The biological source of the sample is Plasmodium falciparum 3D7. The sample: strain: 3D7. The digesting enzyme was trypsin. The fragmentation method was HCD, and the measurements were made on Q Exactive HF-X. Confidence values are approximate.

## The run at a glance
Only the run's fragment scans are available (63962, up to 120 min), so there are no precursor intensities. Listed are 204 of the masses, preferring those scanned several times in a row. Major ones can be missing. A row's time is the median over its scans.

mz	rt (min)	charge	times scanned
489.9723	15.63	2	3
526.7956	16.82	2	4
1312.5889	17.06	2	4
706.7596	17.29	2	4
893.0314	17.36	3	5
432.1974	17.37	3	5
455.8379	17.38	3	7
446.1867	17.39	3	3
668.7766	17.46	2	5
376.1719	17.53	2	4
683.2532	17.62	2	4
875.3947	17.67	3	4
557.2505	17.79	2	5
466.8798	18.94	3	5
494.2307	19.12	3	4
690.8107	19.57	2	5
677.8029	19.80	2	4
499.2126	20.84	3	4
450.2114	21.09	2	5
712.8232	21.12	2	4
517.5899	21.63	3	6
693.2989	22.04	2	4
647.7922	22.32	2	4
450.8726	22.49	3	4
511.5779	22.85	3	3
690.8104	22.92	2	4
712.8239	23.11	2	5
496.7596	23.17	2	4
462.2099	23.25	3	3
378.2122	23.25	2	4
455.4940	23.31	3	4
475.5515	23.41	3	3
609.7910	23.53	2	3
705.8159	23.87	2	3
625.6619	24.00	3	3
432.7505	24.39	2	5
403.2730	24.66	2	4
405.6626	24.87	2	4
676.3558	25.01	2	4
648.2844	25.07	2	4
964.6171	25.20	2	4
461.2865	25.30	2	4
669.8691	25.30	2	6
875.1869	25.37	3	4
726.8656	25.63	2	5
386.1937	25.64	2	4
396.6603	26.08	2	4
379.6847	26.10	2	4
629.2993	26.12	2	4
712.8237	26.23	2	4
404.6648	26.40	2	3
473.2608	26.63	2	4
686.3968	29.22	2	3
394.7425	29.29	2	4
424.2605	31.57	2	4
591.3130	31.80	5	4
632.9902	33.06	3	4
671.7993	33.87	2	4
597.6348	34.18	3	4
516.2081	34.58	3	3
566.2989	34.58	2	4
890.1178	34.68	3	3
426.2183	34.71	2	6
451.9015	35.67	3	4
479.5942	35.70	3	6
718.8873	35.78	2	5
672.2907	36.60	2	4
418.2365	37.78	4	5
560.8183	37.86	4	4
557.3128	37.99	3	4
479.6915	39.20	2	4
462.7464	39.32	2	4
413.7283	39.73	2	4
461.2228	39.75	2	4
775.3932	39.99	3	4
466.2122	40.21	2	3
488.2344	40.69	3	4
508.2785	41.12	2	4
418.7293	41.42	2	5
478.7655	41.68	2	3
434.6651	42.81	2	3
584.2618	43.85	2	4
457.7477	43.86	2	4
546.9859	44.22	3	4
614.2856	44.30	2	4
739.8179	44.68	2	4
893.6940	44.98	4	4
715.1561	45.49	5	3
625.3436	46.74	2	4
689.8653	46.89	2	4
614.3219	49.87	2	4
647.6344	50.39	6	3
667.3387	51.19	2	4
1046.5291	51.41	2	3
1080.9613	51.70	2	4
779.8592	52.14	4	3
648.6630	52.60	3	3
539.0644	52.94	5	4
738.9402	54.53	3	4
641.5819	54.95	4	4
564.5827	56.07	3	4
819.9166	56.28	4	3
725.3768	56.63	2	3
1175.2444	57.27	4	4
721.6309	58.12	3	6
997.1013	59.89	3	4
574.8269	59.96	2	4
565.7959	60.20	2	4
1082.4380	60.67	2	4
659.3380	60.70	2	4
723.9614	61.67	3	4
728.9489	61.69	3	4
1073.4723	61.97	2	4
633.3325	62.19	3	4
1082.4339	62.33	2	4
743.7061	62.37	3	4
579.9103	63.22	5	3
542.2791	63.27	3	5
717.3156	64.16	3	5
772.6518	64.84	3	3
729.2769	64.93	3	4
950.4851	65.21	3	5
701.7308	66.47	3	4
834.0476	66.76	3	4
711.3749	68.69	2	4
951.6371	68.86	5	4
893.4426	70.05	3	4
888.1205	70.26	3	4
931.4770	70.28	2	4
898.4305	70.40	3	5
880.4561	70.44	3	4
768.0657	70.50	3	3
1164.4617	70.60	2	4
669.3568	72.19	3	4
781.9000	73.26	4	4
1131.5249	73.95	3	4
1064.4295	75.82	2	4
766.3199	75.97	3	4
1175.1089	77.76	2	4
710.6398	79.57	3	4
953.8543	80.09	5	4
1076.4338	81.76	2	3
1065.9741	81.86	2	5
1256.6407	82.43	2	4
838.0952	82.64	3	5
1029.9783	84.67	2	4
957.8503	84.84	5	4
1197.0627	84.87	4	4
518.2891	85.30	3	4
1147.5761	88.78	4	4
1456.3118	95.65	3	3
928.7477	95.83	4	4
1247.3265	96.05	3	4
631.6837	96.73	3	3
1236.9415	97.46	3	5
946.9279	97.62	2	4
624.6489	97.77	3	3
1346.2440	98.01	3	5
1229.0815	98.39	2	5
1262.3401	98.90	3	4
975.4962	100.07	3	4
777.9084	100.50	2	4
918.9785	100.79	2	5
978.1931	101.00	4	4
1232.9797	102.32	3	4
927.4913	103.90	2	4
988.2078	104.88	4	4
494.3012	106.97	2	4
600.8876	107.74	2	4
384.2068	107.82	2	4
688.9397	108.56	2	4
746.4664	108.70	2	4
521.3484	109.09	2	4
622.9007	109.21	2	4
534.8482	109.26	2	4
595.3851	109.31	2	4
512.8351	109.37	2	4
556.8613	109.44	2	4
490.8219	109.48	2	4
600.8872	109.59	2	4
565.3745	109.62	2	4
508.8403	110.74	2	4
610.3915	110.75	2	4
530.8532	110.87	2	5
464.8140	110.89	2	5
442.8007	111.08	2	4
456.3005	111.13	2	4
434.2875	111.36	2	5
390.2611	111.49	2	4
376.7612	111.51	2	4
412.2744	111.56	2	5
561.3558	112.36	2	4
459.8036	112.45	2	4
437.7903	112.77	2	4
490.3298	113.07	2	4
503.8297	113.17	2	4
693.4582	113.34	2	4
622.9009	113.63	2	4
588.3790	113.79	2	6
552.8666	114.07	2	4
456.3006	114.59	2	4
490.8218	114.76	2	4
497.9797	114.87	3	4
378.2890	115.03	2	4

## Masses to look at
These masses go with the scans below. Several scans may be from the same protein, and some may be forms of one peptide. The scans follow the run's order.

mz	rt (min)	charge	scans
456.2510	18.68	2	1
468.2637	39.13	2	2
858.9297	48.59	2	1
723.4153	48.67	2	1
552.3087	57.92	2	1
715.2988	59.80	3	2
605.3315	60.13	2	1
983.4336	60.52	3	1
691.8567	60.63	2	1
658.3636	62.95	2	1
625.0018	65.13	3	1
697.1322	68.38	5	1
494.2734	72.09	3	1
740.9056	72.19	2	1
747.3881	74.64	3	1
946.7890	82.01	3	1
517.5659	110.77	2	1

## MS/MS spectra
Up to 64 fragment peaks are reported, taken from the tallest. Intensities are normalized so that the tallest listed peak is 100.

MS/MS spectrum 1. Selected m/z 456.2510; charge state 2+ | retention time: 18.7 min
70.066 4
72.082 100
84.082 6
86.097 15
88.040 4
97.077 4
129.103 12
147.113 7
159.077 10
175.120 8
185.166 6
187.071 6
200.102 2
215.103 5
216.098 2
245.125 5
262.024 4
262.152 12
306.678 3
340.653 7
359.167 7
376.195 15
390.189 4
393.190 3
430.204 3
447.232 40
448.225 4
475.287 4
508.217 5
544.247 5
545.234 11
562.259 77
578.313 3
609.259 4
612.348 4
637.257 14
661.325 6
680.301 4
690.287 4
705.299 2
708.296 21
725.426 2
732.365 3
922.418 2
Peaks accounted for: {"y1 +K": 147.113, "y4 +SQI": 475.287, "y5 +H": 612.348, "y5 2+": 306.678, "y6 +I": 725.426, "b2 +GE": 187.071, "y1-H2O": 129.103, "a2": 159.077, "immonium K-NH3": 84.082, "immonium L/I": 86.097}
Matches:
1. GEIHSQIK [probable, 90%]
Source protein: Eukaryotic translation initiation factor 3 subunit D (PF3D7_1007900, Q8IJW4)

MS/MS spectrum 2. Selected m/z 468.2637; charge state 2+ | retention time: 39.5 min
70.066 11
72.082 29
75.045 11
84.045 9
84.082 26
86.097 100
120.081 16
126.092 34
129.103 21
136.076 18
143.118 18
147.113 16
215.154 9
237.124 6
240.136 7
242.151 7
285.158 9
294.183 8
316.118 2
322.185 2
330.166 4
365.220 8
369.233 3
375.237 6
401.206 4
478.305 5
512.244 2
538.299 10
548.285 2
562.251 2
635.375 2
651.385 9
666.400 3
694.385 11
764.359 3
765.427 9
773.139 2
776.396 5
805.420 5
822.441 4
Peaks accounted for: {"y1 +K": 147.113, "y2 +F": 294.183, "y3 +A": 365.220, "y4 +I": 478.305, "y6 +SE": 694.385, "y7 +Q": 822.441, "b2 +IQ": 242.151, "y1-H2O": 129.103, "y7-NH3": 805.420, "SEI internal": 330.166, "SEIA internal": 401.206, "immonium E-H2O": 84.045, "immonium K-NH3": 84.082, "immonium L/I": 86.097, "immonium F": 120.081}
Matches:
1. IQSEIAFK [confident, 99%]
Source protein: SF-assemblin, putative (PF3D7_1432900, Q8ILD3)

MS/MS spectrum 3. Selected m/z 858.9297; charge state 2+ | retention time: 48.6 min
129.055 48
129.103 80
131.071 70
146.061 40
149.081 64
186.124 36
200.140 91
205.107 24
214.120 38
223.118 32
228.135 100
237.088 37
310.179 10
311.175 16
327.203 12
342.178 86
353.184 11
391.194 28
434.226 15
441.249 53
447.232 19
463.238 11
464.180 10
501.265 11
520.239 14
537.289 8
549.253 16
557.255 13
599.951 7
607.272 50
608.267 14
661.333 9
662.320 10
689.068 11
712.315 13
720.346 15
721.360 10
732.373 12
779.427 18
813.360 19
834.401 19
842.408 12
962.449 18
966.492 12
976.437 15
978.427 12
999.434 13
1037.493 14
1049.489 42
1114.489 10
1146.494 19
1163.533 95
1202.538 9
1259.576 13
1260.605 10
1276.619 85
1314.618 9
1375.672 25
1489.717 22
Peaks accounted for: {"y3 +SER": 391.194, "y4 +E": 520.239, "y5 +S": 607.272, "y6 +I": 720.346, "y7 +N": 834.401, "y8 +Q": 962.449, "y9 +S": 1049.489, "y10 +N": 1163.533, "y11 +L": 1276.619, "y12 +V": 1375.672, "y13 +N": 1489.717, "b2 +NI": 228.135, "b3 +N": 342.178, "b4 +V": 441.249, "y10-NH3": 1146.494, "y11-NH3": 1259.576, "a2": 200.140, "NV-CO internal": 186.124, "NV internal": 214.120, "INV internal": 327.203}
Matches:
1. NINVLNSQNISESER [confident, 99%]
Source protein: DNA primase large subunit (PF3D7_0910900, C0H531)

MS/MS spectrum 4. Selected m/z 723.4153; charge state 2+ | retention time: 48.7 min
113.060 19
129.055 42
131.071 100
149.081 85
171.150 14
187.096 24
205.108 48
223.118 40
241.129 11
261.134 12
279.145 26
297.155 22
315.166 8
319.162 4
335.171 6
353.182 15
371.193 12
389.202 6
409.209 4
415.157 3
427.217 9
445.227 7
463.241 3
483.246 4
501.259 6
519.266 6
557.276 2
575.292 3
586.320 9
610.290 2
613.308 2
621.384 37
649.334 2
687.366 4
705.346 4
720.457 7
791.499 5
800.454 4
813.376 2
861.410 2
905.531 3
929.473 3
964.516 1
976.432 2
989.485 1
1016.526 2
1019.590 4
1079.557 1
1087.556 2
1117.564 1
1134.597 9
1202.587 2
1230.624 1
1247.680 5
Peaks accounted for: {"y5": 621.384, "y6 +V": 720.457, "y7 +A": 791.499, "y8 +N": 905.531, "y9 +N": 1019.590, "y10 +D": 1134.597, "y11 +I": 1247.680, "y10-NH3": 1117.564, "a2": 171.150}
Matches:
1. VVIDNNAVPHLVR [probable, 90%]
Source protein: Importin subunit alpha (PF3D7_0812400, Q8IAW0)

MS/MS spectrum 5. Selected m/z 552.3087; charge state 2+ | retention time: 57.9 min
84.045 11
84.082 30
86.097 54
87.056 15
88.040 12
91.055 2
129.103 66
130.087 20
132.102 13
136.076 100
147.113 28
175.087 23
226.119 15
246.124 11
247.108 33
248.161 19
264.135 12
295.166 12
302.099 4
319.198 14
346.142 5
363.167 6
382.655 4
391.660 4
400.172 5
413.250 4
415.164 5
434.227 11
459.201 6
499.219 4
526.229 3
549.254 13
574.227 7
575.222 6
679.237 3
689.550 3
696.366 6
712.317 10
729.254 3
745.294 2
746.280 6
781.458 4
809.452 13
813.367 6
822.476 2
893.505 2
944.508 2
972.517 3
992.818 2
Peaks accounted for: {"y1 +L": 132.102, "y2 +Y": 295.166, "b4": 413.250, "b7 +PEG": 696.366, "b8 +L": 809.452, "b9 +Y": 972.517, "a8": 781.458, "immonium E-H2O": 84.045, "immonium K-NH3": 84.082, "immonium L/I": 86.097, "immonium N": 87.056, "immonium Y": 136.076}
Matches:
1. KGNIPEGLYL [probable, 90%]
Source protein: 26S proteasome regulatory subunit 4 homolog (PF3D7_1008400, Q8IJW0)

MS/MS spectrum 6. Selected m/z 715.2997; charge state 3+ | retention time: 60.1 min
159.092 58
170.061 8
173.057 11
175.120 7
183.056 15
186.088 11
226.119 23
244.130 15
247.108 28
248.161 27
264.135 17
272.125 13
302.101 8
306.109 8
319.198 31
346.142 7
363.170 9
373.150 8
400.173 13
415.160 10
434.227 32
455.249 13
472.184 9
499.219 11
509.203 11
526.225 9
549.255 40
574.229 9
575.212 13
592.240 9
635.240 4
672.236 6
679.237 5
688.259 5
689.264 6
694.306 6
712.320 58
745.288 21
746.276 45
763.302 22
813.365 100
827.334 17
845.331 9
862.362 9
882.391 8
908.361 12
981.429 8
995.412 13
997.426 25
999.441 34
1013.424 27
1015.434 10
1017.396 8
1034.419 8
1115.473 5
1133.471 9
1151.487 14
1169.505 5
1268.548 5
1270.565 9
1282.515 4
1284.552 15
Peaks accounted for: none made
Matches: not identified

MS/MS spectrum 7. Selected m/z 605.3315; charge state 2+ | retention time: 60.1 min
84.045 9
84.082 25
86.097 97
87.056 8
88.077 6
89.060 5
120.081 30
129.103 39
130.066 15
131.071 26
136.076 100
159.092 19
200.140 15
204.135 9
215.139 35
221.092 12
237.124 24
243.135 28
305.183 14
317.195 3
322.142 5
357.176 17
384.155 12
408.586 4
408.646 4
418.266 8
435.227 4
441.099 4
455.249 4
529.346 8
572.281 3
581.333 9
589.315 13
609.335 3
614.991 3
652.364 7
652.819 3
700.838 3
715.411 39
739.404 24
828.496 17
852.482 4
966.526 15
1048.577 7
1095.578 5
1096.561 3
Peaks accounted for: {"y2 +GK": 204.135, "y3 +T": 305.183, "y4 +L": 418.266, "y5 +Y": 581.333, "y6 +A": 652.364, "y7 +S": 739.404, "y8 +I": 852.482, "y9 +N": 966.526, "y10 +E": 1095.578, "b2 +IE": 243.135, "b3 +N": 357.176, "y1-H2O": 129.103, "a2": 215.139, "SAY internal": 322.142, "ISAY internal": 435.227, "immonium E-H2O": 84.045, "immonium K-NH3": 84.082, "immonium L/I": 86.097, "immonium N": 87.056, "immonium Y": 136.076}
Matches:
1. IENISAYLTGK selected as M+1 [confident, 99%]
Source protein: SF-assemblin, putative (PF3D7_1432900, Q8ILD3)

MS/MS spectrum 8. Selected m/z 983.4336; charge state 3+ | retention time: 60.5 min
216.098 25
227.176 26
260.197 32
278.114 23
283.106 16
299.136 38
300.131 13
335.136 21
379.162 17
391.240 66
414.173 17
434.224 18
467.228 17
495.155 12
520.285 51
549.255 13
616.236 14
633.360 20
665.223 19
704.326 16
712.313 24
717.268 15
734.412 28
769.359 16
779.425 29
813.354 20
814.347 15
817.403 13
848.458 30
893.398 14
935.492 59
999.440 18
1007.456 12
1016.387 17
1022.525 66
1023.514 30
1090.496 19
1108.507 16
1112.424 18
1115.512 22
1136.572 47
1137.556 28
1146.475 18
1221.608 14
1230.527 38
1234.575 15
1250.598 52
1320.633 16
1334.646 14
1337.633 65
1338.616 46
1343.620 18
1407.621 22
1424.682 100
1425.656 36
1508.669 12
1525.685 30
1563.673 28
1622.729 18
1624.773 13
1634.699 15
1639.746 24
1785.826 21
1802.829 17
Peaks accounted for: {"y2 +LK": 260.197, "y3 +M": 391.240, "y4 +E": 520.285, "y5 +L": 633.360, "y6 +T": 734.412, "y7 +N": 848.458, "y8 +S": 935.492, "y9 +S": 1022.525, "y10 +N": 1136.572, "y11 +N": 1250.598, "y12 +S": 1337.633, "y13 +S": 1424.682, "y15 +NT": 1639.746, "y16 +Y": 1802.829, "b3 +GNQ": 300.131, "b4 +N": 414.173, "b6 +DS": 616.236, "b7 +T": 717.268, "b11": 1146.475, "y12-NH3": 1320.633, "y13-NH3": 1407.621, "y13-NH3 2+": 704.326, "y14-NH3": 1508.669, "y15-NH3": 1622.729, "y16-NH3": 1785.826, "y16-NH3 2+": 893.398, "b3-NH3": 283.106, "TN internal": 216.098, "YN internal": 278.114, "YNT internal": 379.162}
Matches:
1. GNQNDSTNDSIYNTSSNNSSNTLEMLK [confident, 99%]
Source protein: Importin subunit alpha (PF3D7_0812400, Q8IAW0)

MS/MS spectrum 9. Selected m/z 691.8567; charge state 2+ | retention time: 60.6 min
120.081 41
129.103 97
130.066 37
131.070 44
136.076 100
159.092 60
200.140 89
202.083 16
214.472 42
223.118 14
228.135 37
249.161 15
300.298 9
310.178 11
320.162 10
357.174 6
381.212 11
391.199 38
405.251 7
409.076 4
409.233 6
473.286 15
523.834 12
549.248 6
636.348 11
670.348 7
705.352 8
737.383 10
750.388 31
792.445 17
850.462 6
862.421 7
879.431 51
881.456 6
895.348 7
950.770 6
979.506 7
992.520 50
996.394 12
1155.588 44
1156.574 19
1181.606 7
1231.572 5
Peaks accounted for: {"y4": 473.286, "y5 +Y": 636.348, "y6 +N": 750.388, "y7 +E": 879.431, "y8 +L": 992.520, "y9 +Y": 1155.588, "b2 +NL": 228.135, "b3 +Y": 391.199, "a2": 200.140, "immonium Y": 136.076}
Matches:
1. NLYLENYANIR [confident, 99%]
Source protein: Citrate synthase (PF3D7_1022500, Q8I6U7)

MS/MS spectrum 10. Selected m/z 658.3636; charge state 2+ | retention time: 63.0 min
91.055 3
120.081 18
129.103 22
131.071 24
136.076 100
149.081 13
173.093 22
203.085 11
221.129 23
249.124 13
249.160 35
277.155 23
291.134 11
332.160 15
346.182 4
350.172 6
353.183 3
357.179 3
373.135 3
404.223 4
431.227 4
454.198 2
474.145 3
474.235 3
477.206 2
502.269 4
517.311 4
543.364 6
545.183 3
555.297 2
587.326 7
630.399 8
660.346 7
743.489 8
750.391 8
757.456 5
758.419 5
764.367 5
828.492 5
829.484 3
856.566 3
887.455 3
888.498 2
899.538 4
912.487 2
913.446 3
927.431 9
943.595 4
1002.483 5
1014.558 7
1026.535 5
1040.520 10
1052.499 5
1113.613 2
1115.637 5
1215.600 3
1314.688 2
Peaks accounted for: {"y3 +QTR": 404.223, "y4 +L": 517.311, "y5 +L": 630.399, "y6 +I": 743.489, "y7 +L": 856.566, "y8 +S": 943.595, "y10 +GD": 1115.637, "b4": 373.135, "b9": 912.487, "a2": 173.093}
Matches:
1. AEGDSLILLQTR [probable, 90%]
Source protein: Prolyl hydroxylase-like protein, putative (PF3D7_1445000, Q8IL23)

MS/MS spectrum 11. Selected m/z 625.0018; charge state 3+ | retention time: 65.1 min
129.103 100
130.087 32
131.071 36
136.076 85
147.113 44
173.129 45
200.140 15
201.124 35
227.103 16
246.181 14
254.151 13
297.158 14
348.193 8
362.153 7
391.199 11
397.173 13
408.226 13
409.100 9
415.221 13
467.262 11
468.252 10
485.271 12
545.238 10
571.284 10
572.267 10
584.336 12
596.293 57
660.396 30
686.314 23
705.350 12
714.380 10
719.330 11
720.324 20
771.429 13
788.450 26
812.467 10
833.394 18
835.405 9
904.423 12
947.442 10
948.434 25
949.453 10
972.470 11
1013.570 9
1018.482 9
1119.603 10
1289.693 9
Peaks accounted for: {"y1 +K": 147.113, "y2 +V": 246.181, "y3 2+ +V": 173.129, "y6 +TDV": 660.396, "y7 +Q": 788.450, "b2 +TV": 201.124, "b5 +GNI": 485.271, "b6 +V": 584.336, "b10": 972.470, "y1-H2O": 129.103, "y1-NH3": 130.087, "y7-NH3": 771.429, "b5-H2O": 467.262, "b5-NH3": 468.252, "TDVV internal": 415.221}
Matches:
1. TVGNIVTGDDLQTDVVVK [confident, 99%]
Source protein: Importin subunit alpha (PF3D7_0812400, Q8IAW0)

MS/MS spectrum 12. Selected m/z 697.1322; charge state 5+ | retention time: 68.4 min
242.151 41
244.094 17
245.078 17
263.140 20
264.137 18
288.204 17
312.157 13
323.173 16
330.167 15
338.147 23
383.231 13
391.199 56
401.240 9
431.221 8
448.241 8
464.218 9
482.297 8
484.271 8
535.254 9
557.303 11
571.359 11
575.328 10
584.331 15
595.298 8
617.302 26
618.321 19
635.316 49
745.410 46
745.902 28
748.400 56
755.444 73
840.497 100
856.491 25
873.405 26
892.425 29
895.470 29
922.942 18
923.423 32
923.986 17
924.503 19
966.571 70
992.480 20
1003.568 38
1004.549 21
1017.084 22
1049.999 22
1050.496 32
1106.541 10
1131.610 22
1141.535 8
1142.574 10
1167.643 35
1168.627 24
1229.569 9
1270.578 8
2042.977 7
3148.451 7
Peaks accounted for: {"y5": 618.321, "y8 2+ +HGD": 464.218, "y16 2+": 892.425, "y18 2+ +SI": 992.480, "y19 2+ +D": 1049.999, "y20 2+ +I": 1106.541, "b3 +EHA": 338.147, "b6 +PSI": 635.316, "b7 +I": 748.400, "b8 +F": 895.470, "b8 2+": 448.241, "b10 +MD": 1141.535, "b11 +E": 1270.578, "b6-H2O": 617.302, "y19 2+ isotope": 1050.496}
Matches:
1. EHAPSIIFMDEIDSIGSQRIEGEHGDSEVQR [probable, 90%]
Source protein: 26S protease regulatory subunit 8, putative (PF3D7_1248900, Q8I4U5)
Apparently also in the isolation window: VTTVVTPPQPDVTPSPLSVR, charge 3, m/z 697.39; its peaks: b4 401.240, y5 571.359, y7 755.444, y8 856.491, y11 1167.643

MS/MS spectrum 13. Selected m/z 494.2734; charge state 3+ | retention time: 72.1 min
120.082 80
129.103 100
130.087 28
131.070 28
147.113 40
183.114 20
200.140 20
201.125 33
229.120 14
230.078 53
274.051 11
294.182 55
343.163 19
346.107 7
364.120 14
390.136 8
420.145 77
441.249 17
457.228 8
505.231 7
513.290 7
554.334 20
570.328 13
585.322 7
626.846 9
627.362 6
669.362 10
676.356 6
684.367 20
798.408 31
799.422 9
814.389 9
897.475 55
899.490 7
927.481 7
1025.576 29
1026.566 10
Peaks accounted for: {"y1 +K": 147.113, "y2 +F": 294.182, "y3 +F": 441.249, "y4 +L": 554.334, "y5 +D": 669.362, "y6 +E": 798.408, "y7 +V": 897.475, "y8 +K": 1025.576, "y8 2+": 513.290, "y10 2+ +NL": 626.846, "y11 2+ +D": 684.367, "b2 +ID": 229.120, "b3 +N": 343.163, "b8": 927.481, "y1-H2O": 129.103, "y1-NH3": 130.087, "b10-H2O 2+": 585.322, "a2": 201.125, "a8": 899.490, "DN internal": 230.078, "VEDL internal": 457.228, "EDLF internal": 505.231, "immonium F": 120.082}
Matches:
1. IDNLKVEDLFFK [confident, 99%]
Source protein: Eukaryotic translation initiation factor 3 subunit D (PF3D7_1007900, Q8IJW4)

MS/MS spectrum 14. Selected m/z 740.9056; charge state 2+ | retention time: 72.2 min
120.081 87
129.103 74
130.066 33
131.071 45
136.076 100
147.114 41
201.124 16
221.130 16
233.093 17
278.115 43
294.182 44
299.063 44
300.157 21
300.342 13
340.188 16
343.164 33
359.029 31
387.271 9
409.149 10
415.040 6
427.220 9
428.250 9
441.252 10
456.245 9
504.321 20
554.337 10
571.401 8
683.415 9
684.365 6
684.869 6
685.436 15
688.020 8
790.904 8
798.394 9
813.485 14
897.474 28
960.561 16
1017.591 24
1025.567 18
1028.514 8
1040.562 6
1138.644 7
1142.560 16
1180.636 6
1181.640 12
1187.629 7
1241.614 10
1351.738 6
The same neutral mass as scan 13, at another charge and at about the same time. Recurring here: scan 13's y1, y2, y3, y4, y6, y7, y8 and y11 2+.
Peaks accounted for: {"y1 +K": 147.114, "y2 +F": 294.182, "y3 +F": 441.252, "y4 +L": 554.337, "y6 +ED": 798.394, "y7 +V": 897.474, "y8 +K": 1025.567, "y9 +L": 1138.644, "y11 2+ +DN": 684.365, "b3 +IDN": 343.164, "b4 +L": 456.245, "b6 +KV": 683.415, "b9 +EDL": 1040.562, "b10 +F": 1187.629, "y1-H2O": 129.103, "a2": 201.124, "a4": 428.250, "immonium F": 120.081, "y11 2+ isotope": 684.869}
Matches:
1. IDNLKVEDLFFK [confident, 99%]
Source protein: Eukaryotic translation initiation factor 3 subunit D (PF3D7_1007900, Q8IJW4)

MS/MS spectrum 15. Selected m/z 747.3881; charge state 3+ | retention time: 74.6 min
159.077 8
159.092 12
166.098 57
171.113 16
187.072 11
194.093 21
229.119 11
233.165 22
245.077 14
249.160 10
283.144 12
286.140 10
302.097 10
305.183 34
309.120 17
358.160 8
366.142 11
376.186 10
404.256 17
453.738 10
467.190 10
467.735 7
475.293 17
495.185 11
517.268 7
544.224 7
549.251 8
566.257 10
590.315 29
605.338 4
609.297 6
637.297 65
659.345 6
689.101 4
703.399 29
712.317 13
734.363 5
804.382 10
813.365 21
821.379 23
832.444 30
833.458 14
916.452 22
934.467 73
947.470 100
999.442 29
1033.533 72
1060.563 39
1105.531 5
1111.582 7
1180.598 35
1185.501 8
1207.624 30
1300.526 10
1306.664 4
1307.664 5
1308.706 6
Peaks accounted for: {"y3 +GTK": 305.183, "y4 +V": 404.256, "y5 +A": 475.293, "y6 +D": 590.315, "y7 +I": 703.399, "y8 +E": 832.444, "y9 +D": 947.470, "y10 +I": 1060.563, "y11 +F": 1207.624, "b2 +VA": 171.113, "b5 +EEH": 566.257, "b6 +A": 637.297, "b8 +PS": 821.379, "b9 +I": 934.467, "b9 2+": 467.735, "b10 +V": 1033.533, "b10 2+": 517.268, "b11 +F": 1180.598, "b9-H2O": 916.452, "a6": 609.297, "GT internal": 159.077, "DA internal": 187.072, "ID internal": 229.119, "DE internal": 245.077, "DAV internal": 286.140, "IDE internal": 358.160, "FID internal": 376.186, "AEEH internal": 467.190}
Matches:
1. VAEEHAPSIVFIDEIDAVGTK [confident, 99%]
Source protein: 26S proteasome regulatory subunit 4 homolog (PF3D7_1008400, Q8IJW0)

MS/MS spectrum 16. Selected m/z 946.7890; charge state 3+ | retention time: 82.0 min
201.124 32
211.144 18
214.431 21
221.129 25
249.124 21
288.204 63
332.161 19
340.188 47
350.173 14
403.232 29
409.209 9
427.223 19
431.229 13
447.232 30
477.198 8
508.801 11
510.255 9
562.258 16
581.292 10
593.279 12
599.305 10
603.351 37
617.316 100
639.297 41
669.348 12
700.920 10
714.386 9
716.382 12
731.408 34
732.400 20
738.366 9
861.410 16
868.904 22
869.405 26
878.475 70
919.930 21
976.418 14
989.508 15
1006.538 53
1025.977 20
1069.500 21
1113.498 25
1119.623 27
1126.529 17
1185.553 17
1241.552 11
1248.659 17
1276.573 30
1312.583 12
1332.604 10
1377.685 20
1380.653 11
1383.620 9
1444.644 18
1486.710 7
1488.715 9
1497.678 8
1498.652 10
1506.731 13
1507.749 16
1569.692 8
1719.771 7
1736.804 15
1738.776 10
Peaks accounted for: {"y2 +LR": 288.204, "y3 +D": 403.232, "y5 +TV": 603.351, "y6 +Q": 731.408, "y7 +F": 878.475, "y8 +Q": 1006.538, "y9 +L": 1119.623, "y10 +E": 1248.659, "y11 +E": 1377.685, "y12 +E": 1506.731, "b11": 1185.553, "b11 2+": 593.279, "b12 +F": 1332.604, "b15 +EEE": 1719.771, "y6-NH3": 714.386, "y7-NH3 2+": 431.229, "y8-NH3": 989.508, "y12-H2O": 1488.715, "b13-NH3": 1444.644, "a2": 201.124, "AFEE internal": 477.198}
Matches:
1. DINKNSNDVNAFEEELQFQTVDLR [probable, 90%]
Source protein: Eukaryotic translation initiation factor 3 subunit D (PF3D7_1007900, Q8IJW4)

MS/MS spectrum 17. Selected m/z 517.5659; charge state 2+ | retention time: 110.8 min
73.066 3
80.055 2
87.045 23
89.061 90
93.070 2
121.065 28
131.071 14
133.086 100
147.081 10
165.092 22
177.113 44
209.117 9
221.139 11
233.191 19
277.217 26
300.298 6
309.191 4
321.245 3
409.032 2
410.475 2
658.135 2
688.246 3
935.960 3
Peaks accounted for: none made
Matches: unassigned

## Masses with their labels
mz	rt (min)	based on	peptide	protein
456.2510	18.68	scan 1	GEIHSQIK	Eukaryotic translation initiation factor 3 subunit D (Q8IJW4)
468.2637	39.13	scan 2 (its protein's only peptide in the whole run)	IQSEIAFK	SF-assemblin, putative (Q8ILD3) (rests on one peptide)
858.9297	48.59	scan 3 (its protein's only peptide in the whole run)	NINVLNSQNISESER	DNA primase large subunit (C0H531) (rests on one peptide)
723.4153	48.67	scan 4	VVIDNNAVPHLVR	Importin subunit alpha (Q8IAW0)
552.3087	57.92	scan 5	KGNIPEGLYL	26S proteasome regulatory subunit 4 homolog (Q8IJW0)
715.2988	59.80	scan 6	not assigned	-
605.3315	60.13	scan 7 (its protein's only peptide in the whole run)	IENISAYLTGK selected as M+1	SF-assemblin, putative (Q8ILD3) (rests on one peptide)
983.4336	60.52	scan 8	GNQNDSTNDSIYNTSSNNSSNTLEMLK	Importin subunit alpha (Q8IAW0)
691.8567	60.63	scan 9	NLYLENYANIR	Citrate synthase (Q8I6U7)
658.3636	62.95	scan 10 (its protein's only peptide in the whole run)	AEGDSLILLQTR	Prolyl hydroxylase-like protein, putative (Q8IL23) (rests on one peptide)
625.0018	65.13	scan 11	TVGNIVTGDDLQTDVVVK	Importin subunit alpha (Q8IAW0)
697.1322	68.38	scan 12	EHAPSIIFMDEIDSIGSQRIEGEHGDSEVQR	26S protease regulatory subunit 8, putative (Q8I4U5)
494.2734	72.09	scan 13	IDNLKVEDLFFK	Eukaryotic translation initiation factor 3 subunit D (Q8IJW4)
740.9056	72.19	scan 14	IDNLKVEDLFFK	Eukaryotic translation initiation factor 3 subunit D (Q8IJW4)
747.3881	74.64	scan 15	VAEEHAPSIVFIDEIDAVGTK	26S proteasome regulatory subunit 4 homolog (Q8IJW0)
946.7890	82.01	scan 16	DINKNSNDVNAFEEELQFQTVDLR	Eukaryotic translation initiation factor 3 subunit D (Q8IJW4)
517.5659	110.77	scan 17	not assigned	-

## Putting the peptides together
- Scans 1, 13, 14 and 16: 3 peptides of Eukaryotic translation initiation factor 3 subunit D (PF3D7_1007900, Q8IJW4). These scans cover residues 63-86, 181-192 and 395-402 of its 543 residues.
- Scans 2 and 7: 2 peptides of SF-assemblin, putative (PF3D7_1432900, Q8ILD3). These scans cover residues 174-192 of its 269 residues.
- Scans 4, 8 and 11: 3 peptides of Importin subunit alpha (PF3D7_0812400, Q8IAW0). These scans cover residues 65-91, 172-184 and 326-343 of its 545 residues.
- Scans 5 and 15: 2 peptides of 26S proteasome regulatory subunit 4 homolog (PF3D7_1008400, Q8IJW0). These scans cover residues 281-301 and 439-448 of its 448 residues.